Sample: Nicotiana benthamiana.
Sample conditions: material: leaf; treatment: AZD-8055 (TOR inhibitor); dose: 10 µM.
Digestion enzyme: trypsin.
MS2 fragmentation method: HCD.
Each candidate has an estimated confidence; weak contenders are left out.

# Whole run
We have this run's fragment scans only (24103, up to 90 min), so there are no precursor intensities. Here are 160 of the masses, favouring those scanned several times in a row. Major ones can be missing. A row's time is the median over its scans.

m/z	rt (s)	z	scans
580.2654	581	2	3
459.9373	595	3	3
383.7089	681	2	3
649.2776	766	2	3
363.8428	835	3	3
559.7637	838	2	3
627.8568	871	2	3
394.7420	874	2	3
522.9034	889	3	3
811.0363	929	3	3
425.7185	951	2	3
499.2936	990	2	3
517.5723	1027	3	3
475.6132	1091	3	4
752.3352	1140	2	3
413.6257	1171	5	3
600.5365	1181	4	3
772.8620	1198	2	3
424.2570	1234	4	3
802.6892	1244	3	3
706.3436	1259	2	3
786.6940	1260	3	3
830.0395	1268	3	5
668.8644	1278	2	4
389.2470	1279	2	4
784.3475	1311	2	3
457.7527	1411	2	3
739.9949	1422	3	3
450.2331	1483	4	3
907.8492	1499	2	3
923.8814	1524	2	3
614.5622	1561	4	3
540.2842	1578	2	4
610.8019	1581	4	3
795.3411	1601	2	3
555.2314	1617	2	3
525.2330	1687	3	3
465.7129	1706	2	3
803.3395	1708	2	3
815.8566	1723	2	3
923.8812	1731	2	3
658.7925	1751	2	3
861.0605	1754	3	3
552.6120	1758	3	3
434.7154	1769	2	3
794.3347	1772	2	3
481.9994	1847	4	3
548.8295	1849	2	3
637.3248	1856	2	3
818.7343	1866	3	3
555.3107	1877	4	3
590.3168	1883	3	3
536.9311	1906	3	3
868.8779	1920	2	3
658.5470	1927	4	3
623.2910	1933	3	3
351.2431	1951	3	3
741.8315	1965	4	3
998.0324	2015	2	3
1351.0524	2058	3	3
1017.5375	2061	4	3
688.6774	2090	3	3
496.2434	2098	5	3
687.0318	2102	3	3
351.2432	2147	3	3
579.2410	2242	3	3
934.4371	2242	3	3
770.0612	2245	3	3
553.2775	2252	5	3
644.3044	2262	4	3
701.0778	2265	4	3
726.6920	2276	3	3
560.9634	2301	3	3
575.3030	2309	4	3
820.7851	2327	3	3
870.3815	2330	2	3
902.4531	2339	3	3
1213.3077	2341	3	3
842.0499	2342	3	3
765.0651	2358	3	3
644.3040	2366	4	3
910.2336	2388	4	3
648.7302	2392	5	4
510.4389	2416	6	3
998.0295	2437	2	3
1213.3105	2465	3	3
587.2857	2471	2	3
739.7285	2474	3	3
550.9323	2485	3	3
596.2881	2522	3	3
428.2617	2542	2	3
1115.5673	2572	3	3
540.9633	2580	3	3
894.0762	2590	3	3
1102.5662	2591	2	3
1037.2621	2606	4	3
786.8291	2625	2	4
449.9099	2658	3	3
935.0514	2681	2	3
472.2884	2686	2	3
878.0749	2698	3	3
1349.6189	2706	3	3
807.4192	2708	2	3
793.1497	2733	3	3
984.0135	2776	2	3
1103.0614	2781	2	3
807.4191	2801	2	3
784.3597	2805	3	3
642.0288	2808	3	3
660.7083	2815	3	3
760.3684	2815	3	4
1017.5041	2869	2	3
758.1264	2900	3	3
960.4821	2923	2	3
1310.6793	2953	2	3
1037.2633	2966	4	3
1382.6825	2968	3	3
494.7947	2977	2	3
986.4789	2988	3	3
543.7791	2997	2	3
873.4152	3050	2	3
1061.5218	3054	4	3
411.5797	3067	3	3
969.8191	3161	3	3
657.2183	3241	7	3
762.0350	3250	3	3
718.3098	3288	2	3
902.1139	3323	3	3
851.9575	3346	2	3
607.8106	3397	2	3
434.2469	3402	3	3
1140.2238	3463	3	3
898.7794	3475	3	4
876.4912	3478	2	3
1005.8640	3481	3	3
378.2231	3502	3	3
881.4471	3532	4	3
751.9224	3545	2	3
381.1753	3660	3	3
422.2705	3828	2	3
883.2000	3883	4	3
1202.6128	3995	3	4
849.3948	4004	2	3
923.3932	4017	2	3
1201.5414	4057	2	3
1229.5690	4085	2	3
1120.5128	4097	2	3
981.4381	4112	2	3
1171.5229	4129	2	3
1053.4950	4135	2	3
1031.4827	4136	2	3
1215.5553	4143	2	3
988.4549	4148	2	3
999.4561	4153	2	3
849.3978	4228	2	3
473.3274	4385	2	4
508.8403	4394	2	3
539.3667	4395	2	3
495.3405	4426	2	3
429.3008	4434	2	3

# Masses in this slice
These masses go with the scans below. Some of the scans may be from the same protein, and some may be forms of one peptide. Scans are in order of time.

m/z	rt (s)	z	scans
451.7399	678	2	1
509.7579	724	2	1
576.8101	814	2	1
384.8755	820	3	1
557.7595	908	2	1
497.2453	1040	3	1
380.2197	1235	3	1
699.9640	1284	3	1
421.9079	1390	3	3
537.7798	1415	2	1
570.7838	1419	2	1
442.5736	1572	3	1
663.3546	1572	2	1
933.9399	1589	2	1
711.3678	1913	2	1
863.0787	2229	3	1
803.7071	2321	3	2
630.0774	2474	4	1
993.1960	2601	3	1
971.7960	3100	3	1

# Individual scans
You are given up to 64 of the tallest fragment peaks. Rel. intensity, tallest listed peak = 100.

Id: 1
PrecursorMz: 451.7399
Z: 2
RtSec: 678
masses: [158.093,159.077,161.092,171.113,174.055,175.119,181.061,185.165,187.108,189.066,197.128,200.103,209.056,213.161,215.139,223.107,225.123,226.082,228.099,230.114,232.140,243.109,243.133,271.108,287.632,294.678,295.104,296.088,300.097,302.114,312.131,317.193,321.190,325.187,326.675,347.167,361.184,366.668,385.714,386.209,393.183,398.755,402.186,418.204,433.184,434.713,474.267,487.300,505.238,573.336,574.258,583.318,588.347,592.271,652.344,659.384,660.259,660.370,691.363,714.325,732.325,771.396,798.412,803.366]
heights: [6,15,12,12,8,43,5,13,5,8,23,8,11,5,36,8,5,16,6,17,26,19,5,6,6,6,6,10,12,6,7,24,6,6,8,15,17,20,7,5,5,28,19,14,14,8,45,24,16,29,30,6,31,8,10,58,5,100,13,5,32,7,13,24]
Assigned peaks: 175.119 is y1 +R, 232.140 is y2 +G, 361.184 is y3 +E, 474.267 is y4 +L, 573.336 is y5 +V, 660.370 is y6 +S, 243.109 is b2 +NQ, 158.093 is y1-NH3, 771.396 is y7-NH3, 385.714 is y7-H2O 2+, 226.082 is b2-NH3, 312.131 is b3-H2O
Proposed sequence: NQSVLEGR
P(correct): 0.99

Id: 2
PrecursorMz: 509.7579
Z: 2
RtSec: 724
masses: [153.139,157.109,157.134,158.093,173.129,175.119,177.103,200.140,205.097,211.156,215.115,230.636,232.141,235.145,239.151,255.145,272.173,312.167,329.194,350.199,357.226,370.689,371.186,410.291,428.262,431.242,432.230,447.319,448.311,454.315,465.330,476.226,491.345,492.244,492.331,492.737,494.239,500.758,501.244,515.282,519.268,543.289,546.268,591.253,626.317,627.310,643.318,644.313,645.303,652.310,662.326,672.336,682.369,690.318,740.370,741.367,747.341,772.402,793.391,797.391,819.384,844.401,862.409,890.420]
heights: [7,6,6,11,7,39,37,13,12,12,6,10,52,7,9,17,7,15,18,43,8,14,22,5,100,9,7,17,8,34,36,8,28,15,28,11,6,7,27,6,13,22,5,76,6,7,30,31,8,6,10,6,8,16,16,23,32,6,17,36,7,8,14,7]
Assigned peaks: 175.119 is y1 +R, 272.173 is y2 +P, 329.194 is y3 +G, 428.262 is y4 +V, 543.289 is y5 +D, 350.199 is y6 2+ +R, 205.097 is b2 +GF, 476.226 is b4 +DR, 591.253 is b5 +D, 690.318 is b6 +V, 747.341 is b7 +G, 844.401 is b8 +P, 157.109 is y1-H2O, 158.093 is y1-NH3, 255.145 is y2-NH3, 312.167 is y3-NH3, 682.369 is y6-NH3, 797.391 is y7-NH3, 177.103 is a2, 662.326 is a6, 501.244 is precursor-NH3 2+
Proposed sequence: GFDRDVGPR
P(correct): 0.99

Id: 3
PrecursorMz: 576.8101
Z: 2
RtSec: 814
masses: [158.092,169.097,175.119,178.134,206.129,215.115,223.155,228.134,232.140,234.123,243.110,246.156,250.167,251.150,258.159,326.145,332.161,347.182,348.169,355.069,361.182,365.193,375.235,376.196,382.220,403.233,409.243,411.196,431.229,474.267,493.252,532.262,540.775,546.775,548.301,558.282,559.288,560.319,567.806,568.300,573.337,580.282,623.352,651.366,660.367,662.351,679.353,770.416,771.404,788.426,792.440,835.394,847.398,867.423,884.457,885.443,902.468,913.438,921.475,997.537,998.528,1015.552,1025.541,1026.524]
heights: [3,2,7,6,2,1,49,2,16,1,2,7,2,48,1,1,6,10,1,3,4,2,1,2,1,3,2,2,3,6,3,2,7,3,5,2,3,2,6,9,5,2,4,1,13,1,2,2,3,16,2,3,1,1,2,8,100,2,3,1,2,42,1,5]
Compared with scan 1, the neutral mass is about 250.14 Da heavier. Recurring here: scan 1's y1, y2, y3, y4, y5 and y6. Shifted by that mass: that scan's b2 to 493.252 (b4 here).
Assigned peaks: 175.119 is y1 +R, 232.140 is y2 +G, 361.182 is y3 +E, 474.267 is y4 +L, 573.337 is y5 +V, 660.367 is y6 +S, 788.426 is y7 +Q, 902.468 is y8 +N, 1015.552 is y9 +L, 251.150 is b2 +HL, 365.193 is b3 +N, 493.252 is b4 +Q, 580.282 is b5 +S, 679.353 is b6 +V, 792.440 is b7 +L, 921.475 is b8 +E, 158.092 is y1-NH3, 215.115 is y2-NH3, 770.416 is y7-H2O, 771.404 is y7-NH3, 884.457 is y8-H2O, 885.443 is y8-NH3, 997.537 is y9-H2O, 998.528 is y9-NH3, 347.182 is b3-H2O, 348.169 is b3-NH3, 223.155 is a2, 567.806 is precursor-H2O 2+, 568.300 is precursor-NH3 2+, 228.134 is internal LN, 243.110 is internal NQ
Proposed sequence: HLNQSVLEGR
P(correct): 0.99

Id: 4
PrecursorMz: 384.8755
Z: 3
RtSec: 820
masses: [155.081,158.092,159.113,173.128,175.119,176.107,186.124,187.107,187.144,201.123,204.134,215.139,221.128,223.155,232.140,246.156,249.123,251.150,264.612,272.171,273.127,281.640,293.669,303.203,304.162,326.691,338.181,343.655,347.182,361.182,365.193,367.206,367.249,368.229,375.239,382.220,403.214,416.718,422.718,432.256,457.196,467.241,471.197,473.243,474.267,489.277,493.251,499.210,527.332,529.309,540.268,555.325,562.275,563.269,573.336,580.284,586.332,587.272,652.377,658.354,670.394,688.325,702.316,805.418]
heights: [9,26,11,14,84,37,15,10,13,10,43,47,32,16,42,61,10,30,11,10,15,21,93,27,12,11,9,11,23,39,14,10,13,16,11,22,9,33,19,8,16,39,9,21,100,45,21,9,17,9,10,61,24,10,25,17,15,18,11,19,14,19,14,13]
The same neutral mass as scan 3, at another charge and at about the same time. Shared peaks include that scan's b3, b4, b5, y1, y2, y3, y4 and y5.
Assigned peaks: 175.119 is y1 +R, 232.140 is y2 +G, 361.182 is y3 +E, 474.267 is y4 +L, 573.336 is y5 +V, 251.150 is b2 +HL, 365.193 is b3 +N, 493.251 is b4 +Q, 580.284 is b5 +S, 158.092 is y1-NH3, 555.325 is y5-H2O, 347.182 is b3-H2O, 562.275 is b5-H2O, 281.640 is b5-H2O 2+, 223.155 is a2
Proposed sequence: HLNQSVLEGR
P(correct): 0.99

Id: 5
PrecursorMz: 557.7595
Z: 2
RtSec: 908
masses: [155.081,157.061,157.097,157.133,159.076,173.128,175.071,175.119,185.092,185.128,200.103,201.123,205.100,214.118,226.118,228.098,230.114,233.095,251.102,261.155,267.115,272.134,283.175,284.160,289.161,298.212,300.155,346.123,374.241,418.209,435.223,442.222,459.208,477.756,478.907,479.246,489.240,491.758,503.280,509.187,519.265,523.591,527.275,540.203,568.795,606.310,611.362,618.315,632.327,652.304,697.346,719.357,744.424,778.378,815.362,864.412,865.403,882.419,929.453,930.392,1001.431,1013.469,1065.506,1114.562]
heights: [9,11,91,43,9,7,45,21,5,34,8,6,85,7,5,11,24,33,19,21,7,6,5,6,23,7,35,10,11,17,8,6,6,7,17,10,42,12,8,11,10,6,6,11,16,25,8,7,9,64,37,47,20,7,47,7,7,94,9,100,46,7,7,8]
Assigned peaks: 261.155 is y2 +NK, 374.241 is y3 +L, 503.280 is y4 +E, 632.327 is y5 +E, 719.357 is y6 +S, 882.419 is y7 +Y, 1013.469 is y8 +M, 233.095 is b2 +TM, 864.412 is y7-H2O, 865.403 is y7-NH3, 205.100 is a2, 346.123 is internal SEE, 459.208 is internal SEEL, 509.187 is internal YSEE
Proposed sequence: TMYSEELNK
P(correct): 0.99

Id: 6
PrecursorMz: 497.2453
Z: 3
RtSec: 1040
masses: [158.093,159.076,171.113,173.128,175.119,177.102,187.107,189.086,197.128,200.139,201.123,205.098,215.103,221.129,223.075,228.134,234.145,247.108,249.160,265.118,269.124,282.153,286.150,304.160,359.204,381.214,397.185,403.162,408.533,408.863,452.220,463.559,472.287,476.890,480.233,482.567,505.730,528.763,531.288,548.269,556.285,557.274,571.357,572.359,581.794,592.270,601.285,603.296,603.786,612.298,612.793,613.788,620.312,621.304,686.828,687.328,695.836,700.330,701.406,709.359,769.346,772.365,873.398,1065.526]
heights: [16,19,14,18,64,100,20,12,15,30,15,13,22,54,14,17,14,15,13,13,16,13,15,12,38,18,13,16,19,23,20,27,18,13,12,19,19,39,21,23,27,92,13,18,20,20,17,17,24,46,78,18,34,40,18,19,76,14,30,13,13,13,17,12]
Assigned peaks: nothing assigned
Proposed sequence: not identified

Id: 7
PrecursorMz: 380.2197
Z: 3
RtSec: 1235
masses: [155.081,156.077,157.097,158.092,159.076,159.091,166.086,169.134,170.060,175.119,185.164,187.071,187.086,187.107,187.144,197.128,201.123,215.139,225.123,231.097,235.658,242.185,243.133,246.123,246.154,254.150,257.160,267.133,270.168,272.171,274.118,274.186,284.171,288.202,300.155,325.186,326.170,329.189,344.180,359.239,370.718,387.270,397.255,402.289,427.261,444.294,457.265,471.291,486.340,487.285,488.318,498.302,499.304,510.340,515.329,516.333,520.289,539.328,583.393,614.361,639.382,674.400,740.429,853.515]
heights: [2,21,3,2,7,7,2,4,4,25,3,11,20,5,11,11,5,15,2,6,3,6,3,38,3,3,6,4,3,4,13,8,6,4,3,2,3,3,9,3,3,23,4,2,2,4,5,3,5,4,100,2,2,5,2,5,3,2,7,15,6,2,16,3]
Assigned peaks: 156.077 is y1 +H, 284.171 is y2 +K, 397.255 is y3 +I, 510.340 is y4 +I, 639.382 is y5 +E, 740.429 is y6 +T, 370.718 is y6 2+, 853.515 is y7 +I, 427.261 is y7 2+, 520.289 is y9 2+ +GE, 157.097 is b2 +VG
Proposed sequence: VGEITEIIKH
P(correct): 0.90

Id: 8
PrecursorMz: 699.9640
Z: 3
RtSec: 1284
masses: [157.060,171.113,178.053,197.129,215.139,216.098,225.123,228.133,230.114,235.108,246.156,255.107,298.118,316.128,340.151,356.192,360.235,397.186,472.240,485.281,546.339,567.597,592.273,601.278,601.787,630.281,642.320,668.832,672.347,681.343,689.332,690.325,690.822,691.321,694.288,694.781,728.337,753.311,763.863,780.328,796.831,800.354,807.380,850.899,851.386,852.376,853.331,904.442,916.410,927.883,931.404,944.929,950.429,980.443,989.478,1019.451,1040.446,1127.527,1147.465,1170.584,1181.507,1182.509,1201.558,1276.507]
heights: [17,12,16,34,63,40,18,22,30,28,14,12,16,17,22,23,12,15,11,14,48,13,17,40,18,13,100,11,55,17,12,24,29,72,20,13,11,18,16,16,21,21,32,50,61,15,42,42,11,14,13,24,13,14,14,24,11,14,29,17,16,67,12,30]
Assigned peaks: 800.354 is y7, 931.404 is y8 +M, 1147.465 is y10 +TD, 1276.507 is y11 +E, 753.311 is y13 2+ +TQ, 796.831 is y14 2+ +S, 927.883 is y16 2+ +DF, 592.273 is b5, 950.429 is b8 +TQE, 694.288 is y12-NH3 2+, 225.123 is b2-H2O, 340.151 is b3-H2O, 215.139 is a2
Proposed sequence: EIDFSTQETDMSHEEGNK selected as M+1
P(correct): 0.85
Competing matches: something unlisted [0.15]

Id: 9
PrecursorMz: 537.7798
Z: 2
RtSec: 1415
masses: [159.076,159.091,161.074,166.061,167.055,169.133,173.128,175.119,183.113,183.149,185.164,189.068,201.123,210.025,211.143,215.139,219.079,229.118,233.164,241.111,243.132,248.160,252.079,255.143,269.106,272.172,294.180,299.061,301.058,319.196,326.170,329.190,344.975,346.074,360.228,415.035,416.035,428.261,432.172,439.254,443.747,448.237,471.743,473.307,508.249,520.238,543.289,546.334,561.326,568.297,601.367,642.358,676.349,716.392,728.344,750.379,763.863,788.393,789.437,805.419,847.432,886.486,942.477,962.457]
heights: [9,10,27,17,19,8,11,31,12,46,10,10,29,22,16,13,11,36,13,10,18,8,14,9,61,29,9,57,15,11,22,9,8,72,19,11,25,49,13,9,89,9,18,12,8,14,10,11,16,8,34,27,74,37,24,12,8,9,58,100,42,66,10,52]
Assigned peaks: 248.160 is y2 +TK, 319.196 is y3 +A, 448.237 is y4 +E, 561.326 is y5 +L, 676.349 is y6 +D, 789.437 is y7 +L, 886.486 is y8 +P, 443.747 is y8 2+, 189.068 is b2 +GM, 161.074 is a2, 326.170 is internal PLD, 439.254 is internal PLDL, 568.297 is internal PLDLE
Proposed sequence: GMPLDLEATK
P(correct): 0.99

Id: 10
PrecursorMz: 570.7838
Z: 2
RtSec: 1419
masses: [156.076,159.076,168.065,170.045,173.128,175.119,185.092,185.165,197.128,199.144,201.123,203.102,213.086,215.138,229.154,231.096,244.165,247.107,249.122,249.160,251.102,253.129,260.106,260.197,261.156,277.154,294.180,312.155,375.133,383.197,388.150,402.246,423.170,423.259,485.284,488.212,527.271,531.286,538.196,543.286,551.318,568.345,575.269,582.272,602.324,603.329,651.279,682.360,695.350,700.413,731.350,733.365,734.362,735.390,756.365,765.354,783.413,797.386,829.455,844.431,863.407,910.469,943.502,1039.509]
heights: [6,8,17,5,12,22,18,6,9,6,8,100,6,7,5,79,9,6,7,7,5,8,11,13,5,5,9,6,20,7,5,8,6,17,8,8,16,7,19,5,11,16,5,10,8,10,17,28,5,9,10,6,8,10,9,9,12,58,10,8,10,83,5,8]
Assigned peaks: 260.197 is y2 +IK, 423.259 is y3 +Y, 551.318 is y4 +Q, 682.360 is y5 +M, 797.386 is y6 +D, 910.469 is y7 +I, 1039.509 is y8 +E, 231.096 is b2 +TE, 213.086 is b2-H2O, 203.102 is a2, 249.160 is internal YI-CO, 260.106 is internal MQ, 277.154 is internal YI, 375.133 is internal DMQ, 423.170 is internal MQY, 538.196 is internal DMQY
Proposed sequence: TEIDMQYIK
P(correct): 0.99

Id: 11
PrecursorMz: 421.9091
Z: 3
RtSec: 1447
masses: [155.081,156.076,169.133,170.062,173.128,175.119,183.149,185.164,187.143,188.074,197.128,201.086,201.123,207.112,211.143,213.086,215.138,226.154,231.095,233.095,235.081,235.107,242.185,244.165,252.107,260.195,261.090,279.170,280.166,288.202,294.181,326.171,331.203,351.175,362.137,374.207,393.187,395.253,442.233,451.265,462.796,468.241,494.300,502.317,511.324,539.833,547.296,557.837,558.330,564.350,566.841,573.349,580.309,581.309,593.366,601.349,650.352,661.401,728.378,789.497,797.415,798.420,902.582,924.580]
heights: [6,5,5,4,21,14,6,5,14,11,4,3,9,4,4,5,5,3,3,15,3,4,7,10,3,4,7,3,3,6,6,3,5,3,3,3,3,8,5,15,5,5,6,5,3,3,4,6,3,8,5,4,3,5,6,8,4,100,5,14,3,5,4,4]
Assigned peaks: 175.119 is y1 +R, 288.202 is y2 +L, 451.265 is y3 +Y, 564.350 is y4 +I, 661.401 is y5 +P, 331.203 is y5 2+, 789.497 is y6 +K, 395.253 is y6 2+, 902.582 is y7 +L, 502.317 is y8 2+ +T, 566.841 is y9 2+ +E, 261.090 is b2 +ME, 362.137 is b3 +T, 557.837 is y9-H2O 2+, 558.330 is y9-NH3 2+, 233.095 is a2, 183.149 is internal PI-CO, 187.143 is internal TL-CO, 197.128 is internal TL-H2O, 211.143 is internal PI, 213.086 is internal ET-H2O, 215.138 is internal TL, 226.154 is internal KP, 231.095 is internal ET, 242.185 is internal LK, 374.207 is internal PIY
Proposed sequence: METLKPIYLR
P(correct): 0.99

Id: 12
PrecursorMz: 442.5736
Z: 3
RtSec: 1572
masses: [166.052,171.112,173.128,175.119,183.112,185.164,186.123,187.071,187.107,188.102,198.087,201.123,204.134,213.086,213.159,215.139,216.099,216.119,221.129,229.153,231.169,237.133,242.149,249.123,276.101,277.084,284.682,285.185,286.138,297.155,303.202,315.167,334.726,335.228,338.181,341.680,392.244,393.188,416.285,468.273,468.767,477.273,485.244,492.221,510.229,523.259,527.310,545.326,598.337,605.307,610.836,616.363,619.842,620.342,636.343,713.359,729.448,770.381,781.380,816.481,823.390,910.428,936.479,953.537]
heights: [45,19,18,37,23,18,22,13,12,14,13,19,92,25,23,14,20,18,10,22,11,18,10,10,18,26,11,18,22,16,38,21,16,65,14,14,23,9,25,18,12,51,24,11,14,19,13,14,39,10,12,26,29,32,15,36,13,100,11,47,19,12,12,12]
Assigned peaks: 204.134 is y2 +GK, 303.202 is y3 +V, 416.285 is y4 +L, 545.326 is y5 +E, 616.363 is y6 +A, 729.448 is y7 +L, 816.481 is y8 +S, 953.537 is y9 +H, 477.273 is y9 2+, 619.842 is y12 2+ +GEV, 510.229 is b5, 781.380 is b8 +SLA, 910.428 is b9 +E, 186.123 is y2-H2O, 187.107 is y2-NH3, 610.836 is y12-H2O 2+, 492.221 is b5-H2O, 286.138 is internal GEV, 338.181 is internal HSL, 620.342 is y12 2+ isotope
Proposed sequence: SGEVHSLAELVGK
P(correct): 0.99

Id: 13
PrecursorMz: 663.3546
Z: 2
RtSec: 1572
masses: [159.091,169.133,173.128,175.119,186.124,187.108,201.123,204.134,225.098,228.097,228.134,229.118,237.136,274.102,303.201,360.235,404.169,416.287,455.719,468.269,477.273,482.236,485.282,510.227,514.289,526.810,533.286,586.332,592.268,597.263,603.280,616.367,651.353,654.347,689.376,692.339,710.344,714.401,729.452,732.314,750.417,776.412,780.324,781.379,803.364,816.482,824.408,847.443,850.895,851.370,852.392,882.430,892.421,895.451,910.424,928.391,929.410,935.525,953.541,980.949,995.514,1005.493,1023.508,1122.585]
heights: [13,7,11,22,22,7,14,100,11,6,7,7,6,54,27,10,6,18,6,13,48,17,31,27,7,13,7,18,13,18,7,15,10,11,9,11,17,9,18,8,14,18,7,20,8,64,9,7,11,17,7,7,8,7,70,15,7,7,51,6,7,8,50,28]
The same neutral mass as scan 12, in a different charge state and at about the same time. Shared peaks include scan 12's y2, y3, y4, y6, y7, y8, y9 and y9 2+.
Assigned peaks: 204.134 is y2 +GK, 303.201 is y3 +V, 416.287 is y4 +L, 616.367 is y6 +AE, 729.452 is y7 +L, 816.482 is y8 +S, 953.541 is y9 +H, 477.273 is y9 2+, 526.810 is y10 2+ +V, 274.102 is b3 +SGE, 510.227 is b5 +VH, 597.263 is b6 +S, 710.344 is b7 +L, 781.379 is b8 +A, 910.424 is b9 +E, 455.719 is b9 2+, 1023.508 is b10 +L, 1122.585 is b11 +V, 186.124 is y2-H2O, 187.108 is y2-NH3, 935.525 is y9-H2O, 468.269 is y9-H2O 2+, 692.339 is b7-H2O, 892.421 is b9-H2O, 1005.493 is b10-H2O, 482.236 is a5, 882.430 is a9, 995.514 is a10, 654.347 is precursor-H2O 2+, 173.128 is internal SL-CO, 201.123 is internal SL, 225.098 is internal HS, 229.118 is internal EV, 237.136 is internal VH
Proposed sequence: SGEVHSLAELVGK
P(correct): 0.99

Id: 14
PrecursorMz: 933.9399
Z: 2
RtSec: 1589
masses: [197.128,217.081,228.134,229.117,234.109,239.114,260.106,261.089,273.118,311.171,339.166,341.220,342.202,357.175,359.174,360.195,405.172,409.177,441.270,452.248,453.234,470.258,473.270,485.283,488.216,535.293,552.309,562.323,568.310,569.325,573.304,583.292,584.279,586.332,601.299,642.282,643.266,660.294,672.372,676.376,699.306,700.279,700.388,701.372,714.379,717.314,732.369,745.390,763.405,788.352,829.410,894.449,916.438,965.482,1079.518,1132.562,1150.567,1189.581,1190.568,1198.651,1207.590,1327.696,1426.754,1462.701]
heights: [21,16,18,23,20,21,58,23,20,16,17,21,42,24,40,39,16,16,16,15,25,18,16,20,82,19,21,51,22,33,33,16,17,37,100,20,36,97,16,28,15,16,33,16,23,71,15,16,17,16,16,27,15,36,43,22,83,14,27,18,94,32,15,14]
Assigned peaks: 234.109 is y2 +SQ, 405.172 is y4 +NG, 660.294 is y7 +PGT, 717.314 is y8 +G, 788.352 is y9 +A, 239.114 is b2 +HT, 676.376 is b7, 763.405 is b8 +S, 894.449 is b9 +M, 965.482 is b10 +A, 1079.518 is b11 +N, 1150.567 is b12 +A, 1207.590 is b13 +G, 1462.701 is b16 +PGT, 217.081 is y2-NH3, 273.118 is y3-H2O, 642.282 is y7-H2O, 643.266 is y7-NH3, 699.306 is y8-H2O, 745.390 is b8-H2O, 1132.562 is b12-H2O, 1189.581 is b13-H2O, 1190.568 is b13-NH3
Proposed sequence: HTGPGILSMANAGPGTNGSQ
P(correct): 0.99

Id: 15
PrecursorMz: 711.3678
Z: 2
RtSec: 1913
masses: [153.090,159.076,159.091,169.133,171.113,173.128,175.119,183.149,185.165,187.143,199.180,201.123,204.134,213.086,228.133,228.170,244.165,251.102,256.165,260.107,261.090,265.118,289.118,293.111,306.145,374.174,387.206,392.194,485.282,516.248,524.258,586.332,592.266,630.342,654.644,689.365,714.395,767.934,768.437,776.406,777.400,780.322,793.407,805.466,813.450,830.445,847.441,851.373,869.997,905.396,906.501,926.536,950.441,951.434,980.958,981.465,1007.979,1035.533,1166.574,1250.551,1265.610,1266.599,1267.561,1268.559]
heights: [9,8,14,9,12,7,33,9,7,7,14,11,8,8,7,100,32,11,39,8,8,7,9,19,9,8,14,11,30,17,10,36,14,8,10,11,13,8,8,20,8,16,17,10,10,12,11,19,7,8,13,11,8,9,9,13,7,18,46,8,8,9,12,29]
Assigned peaks: 244.165 is y2 +PK, 630.342 is y6, 793.407 is y7 +Y, 1035.533 is y9 +EL, 1166.574 is y10 +M, 256.165 is b2 +(+57.02)-VV, 387.206 is b3 +M, 516.248 is b4 +E, 228.170 is a2, 374.174 is internal MEL
Proposed sequence: (+57.02)-VVMELYADTVPK
P(correct): 0.65
Competing matches: something unlisted [0.35]

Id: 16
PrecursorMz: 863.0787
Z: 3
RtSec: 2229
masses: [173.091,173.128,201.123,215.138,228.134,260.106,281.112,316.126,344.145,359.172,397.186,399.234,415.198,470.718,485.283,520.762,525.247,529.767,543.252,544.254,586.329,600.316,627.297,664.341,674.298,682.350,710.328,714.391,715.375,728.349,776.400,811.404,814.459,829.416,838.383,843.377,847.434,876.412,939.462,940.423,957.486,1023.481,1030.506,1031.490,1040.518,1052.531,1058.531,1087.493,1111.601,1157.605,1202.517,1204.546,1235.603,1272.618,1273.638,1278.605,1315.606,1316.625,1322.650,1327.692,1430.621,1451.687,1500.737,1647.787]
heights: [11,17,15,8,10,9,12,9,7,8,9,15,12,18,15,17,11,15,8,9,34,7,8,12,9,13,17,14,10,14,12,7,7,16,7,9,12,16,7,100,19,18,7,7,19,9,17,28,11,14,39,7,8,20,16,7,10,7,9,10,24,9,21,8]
Assigned peaks: 627.297 is y5, 728.349 is y6 +T, 843.377 is y7 +D, 940.423 is y8 +P, 470.718 is y8 2+, 1087.493 is y9 +F, 544.254 is y9 2+, 1202.517 is y10 +D, 1315.606 is y11 +L, 1430.621 is y12 +D, 399.234 is b3 +EIR, 682.350 is b6 +PGE, 829.416 is b7 +F, 957.486 is b8 +Q, 1058.531 is b9 +T, 529.767 is b9 2+, 1157.605 is b10 +V, 1272.618 is b11 +D, 1500.737 is b13 +LD, 1647.787 is b14 +F, 1031.490 is b18 2+, 710.328 is y6-H2O, 664.341 is b6-H2O, 811.404 is b7-H2O, 939.462 is b8-H2O, 1040.518 is b9-H2O, 520.762 is b9-H2O 2+, 215.138 is a2, 173.128 is internal TV-CO, 201.123 is internal TV, 344.145 is internal DLD
Proposed sequence: EIRPGEFQTVDLDFPDTTESYK
P(correct): 0.99

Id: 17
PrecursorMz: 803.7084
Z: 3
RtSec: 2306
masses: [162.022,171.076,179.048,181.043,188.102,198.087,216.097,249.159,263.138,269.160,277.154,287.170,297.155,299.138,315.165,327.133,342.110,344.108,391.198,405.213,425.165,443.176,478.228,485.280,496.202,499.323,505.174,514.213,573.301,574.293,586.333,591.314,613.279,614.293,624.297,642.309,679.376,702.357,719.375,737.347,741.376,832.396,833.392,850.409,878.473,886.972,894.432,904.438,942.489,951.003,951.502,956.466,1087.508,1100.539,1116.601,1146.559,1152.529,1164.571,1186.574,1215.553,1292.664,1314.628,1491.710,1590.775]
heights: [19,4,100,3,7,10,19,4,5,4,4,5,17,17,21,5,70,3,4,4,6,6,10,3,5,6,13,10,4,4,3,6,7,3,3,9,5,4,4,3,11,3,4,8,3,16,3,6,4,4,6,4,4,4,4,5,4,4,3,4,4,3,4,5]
Assigned peaks: nothing assigned
Proposed sequence: no reliable match

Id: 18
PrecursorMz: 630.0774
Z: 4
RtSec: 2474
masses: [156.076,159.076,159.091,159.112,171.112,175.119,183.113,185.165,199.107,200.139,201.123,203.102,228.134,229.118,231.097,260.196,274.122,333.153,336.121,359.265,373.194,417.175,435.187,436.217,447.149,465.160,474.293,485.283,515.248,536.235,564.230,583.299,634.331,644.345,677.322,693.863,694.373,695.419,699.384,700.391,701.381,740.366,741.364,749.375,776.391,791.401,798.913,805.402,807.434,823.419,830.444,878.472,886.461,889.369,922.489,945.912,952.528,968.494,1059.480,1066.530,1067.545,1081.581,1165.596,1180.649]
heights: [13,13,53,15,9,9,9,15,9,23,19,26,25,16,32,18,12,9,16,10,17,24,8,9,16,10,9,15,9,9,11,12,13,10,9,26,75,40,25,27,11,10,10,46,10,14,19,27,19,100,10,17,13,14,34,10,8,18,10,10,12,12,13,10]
Assigned peaks: 260.196 is y2 +IK, 359.265 is y3 +V, 474.293 is y4 +D, 231.097 is b2 +TE, 417.175 is b3 +W, 1066.530 is b9, 1165.596 is b10 +V, 583.299 is b10 2+, 749.375 is b13 2+ +FGQ, 798.913 is b14 2+ +V, 740.366 is b13-H2O 2+, 203.102 is a2, 333.153 is internal FGQ, 159.091 is imm(W)
Proposed sequence: TEWLDGKHVVFGQVIEGM(+15.99)DVIK selected as M+1
P(correct): 0.90

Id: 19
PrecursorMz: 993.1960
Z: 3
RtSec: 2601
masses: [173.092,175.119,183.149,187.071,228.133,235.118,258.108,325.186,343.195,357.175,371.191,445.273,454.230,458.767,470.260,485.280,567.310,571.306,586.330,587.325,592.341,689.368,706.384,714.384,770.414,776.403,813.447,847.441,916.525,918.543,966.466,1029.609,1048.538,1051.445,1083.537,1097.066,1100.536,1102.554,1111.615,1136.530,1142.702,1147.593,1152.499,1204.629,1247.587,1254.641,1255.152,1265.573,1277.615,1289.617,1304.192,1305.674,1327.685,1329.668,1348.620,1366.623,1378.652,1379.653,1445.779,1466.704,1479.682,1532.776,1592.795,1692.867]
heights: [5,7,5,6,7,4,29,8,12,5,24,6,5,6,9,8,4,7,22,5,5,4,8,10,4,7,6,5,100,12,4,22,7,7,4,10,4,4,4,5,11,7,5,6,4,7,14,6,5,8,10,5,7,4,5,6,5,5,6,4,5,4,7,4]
Assigned peaks: 445.273 is y5, 592.341 is y6 +F, 706.384 is y7 +N, 916.525 is y9 +PI, 458.767 is y9 2+, 1029.609 is y10 +L, 1142.702 is y11 +L, 1445.779 is y14 +SSE, 1048.538 is y20 2+, 1097.066 is y21 2+ +P, 1254.641 is y24 2+ +TLT, 1304.192 is y25 2+ +V, 187.071 is b2 +AD, 258.108 is b3 +A, 371.191 is b4 +I, 470.260 is b5 +V, 571.306 is b6 +T, 1147.593 is b11, 1204.629 is b12 +G, 1532.776 is b15 +QEA, 689.368 is y7-NH3, 714.384 is y14-H2O 2+, 966.466 is b19-NH3 2+, 343.195 is a4, 228.133 is internal IN, 235.118 is internal PH, 325.186 is internal PIN, 1255.152 is y24 2+ isotope
Proposed sequence: ADAIVTLTPHQGQEASSELLPINFGGLAK
P(correct): 0.99

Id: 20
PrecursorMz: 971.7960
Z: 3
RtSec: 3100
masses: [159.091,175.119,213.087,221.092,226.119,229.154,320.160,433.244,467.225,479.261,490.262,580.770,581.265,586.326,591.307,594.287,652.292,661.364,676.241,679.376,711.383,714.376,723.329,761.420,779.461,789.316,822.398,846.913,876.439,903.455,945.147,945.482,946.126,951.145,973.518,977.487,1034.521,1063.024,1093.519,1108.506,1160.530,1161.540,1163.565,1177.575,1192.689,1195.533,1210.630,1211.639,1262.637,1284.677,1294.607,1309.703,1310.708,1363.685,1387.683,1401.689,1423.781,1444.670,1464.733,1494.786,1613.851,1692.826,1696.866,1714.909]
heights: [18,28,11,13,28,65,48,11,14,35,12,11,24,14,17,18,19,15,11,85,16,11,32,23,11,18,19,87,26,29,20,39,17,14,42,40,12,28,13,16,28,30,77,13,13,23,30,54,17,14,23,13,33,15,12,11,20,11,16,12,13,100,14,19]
Assigned peaks: 175.119 is y1 +R, 467.225 is y3 +YE, 1108.506 is y8, 1195.533 is y9 +S, 1294.607 is y10 +V, 1692.826 is y14, 846.913 is y14 2+, 903.455 is y15 2+ +I, 1034.521 is y17 2+ +YV, 1063.024 is y18 2+ +G, 676.241 is b6, 320.160 is internal GYV, 433.244 is internal IGYV
Proposed sequence: SDETENIGYVIPTTVVSHFLEDYER
P(correct): 0.90

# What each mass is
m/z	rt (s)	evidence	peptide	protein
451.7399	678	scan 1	NQSVLEGR	Serine/arginine-rich splicing factor SR45a isoform X1 (A0A1U7XM63)
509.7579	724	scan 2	GFDRDVGPR	Glycine-rich RNA-binding protein GRP1A-like isoform X1 (A0A1U7WIA6)
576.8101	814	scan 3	HLNQSVLEGR	a variant or close relative of Serine/arginine-rich splicing factor SR45a isoform X1 (A0A1U7XM63)
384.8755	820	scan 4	HLNQSVLEGR	a variant or close relative of Serine/arginine-rich splicing factor SR45a isoform X1 (A0A1U7XM63)
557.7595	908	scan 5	TMYSEELNK	Annexin (A0A1U7WIT7)
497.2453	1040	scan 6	no label	-
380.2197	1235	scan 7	VGEITEIIKH	RPL24
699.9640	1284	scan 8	EIDFSTQETDMSHEEGNK selected as M+1	Uncharacterized protein LOC104233188 (A0A1U7WY39)
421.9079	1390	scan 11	METLKPIYLR	Uncharacterized protein LOC104233188 (A0A1U7WY39)
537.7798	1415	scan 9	GMPLDLEATK	Uncharacterized protein LOC104233188 (A0A1U7WY39)
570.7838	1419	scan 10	TEIDMQYIK	a variant or close relative of Annexin (A0A1U7WIT7)
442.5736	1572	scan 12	SGEVHSLAELVGK	Uncharacterized protein LOC104233188 (A0A1U7WY39)
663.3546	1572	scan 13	SGEVHSLAELVGK	Uncharacterized protein LOC104233188 (A0A1U7WY39)
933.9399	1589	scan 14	HTGPGILSMANAGPGTNGSQ	Peptidyl-prolyl cis-trans isomerase (A0A1U7XG51)
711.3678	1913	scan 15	(+57.02)-VVMELYADTVPK (uncertain)	Peptidyl-prolyl cis-trans isomerase (A0A1U7XG51), if the peptide is right
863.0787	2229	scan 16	EIRPGEFQTVDLDFPDTTESYK	Actin-related protein 4 (A0AC58TH28)
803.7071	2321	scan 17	no label	-
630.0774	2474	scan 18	TEWLDGKHVVFGQVIEGM(+15.99)DVIK selected as M+1	a variant or close relative of Peptidyl-prolyl cis-trans isomerase (A0A1U7XG51)
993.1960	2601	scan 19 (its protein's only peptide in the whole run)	ADAIVTLTPHQGQEASSELLPINFGGLAK	a variant or close relative of Pyruvate kinase (A0A1U7VR12) (rests on one peptide)
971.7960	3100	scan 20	SDETENIGYVIPTTVVSHFLEDYER	Protease Do-like 2, chloroplastic (A0A1U7W3W5)

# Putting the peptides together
- Scans 1, 3 and 4: 2 peptides of Serine/arginine-rich splicing factor SR45a isoform X1 (LOC104235904, A0A1U7XM63, Nicotiana sylvestris) or of its close relatives.
- Scans 5 and 10: 2 peptides of Annexin (LOC104228987, A0A1U7WIT7, Nicotiana sylvestris) or of its close relatives.
- Scans 8, 9, 11, 12 and 13: 4 peptides of Uncharacterized protein LOC104233188 (LOC104233188, A0A1U7WY39, Nicotiana sylvestris). These scans cover residues 448-457, 539-551, 672-689 and 699-708 of its 850 residues.
- Scans 14 and 18: 2 peptides of Peptidyl-prolyl cis-trans isomerase (LOC104236415, A0A1U7XG51, Nicotiana sylvestris) or of its close relatives. Scan 15 may belong here too.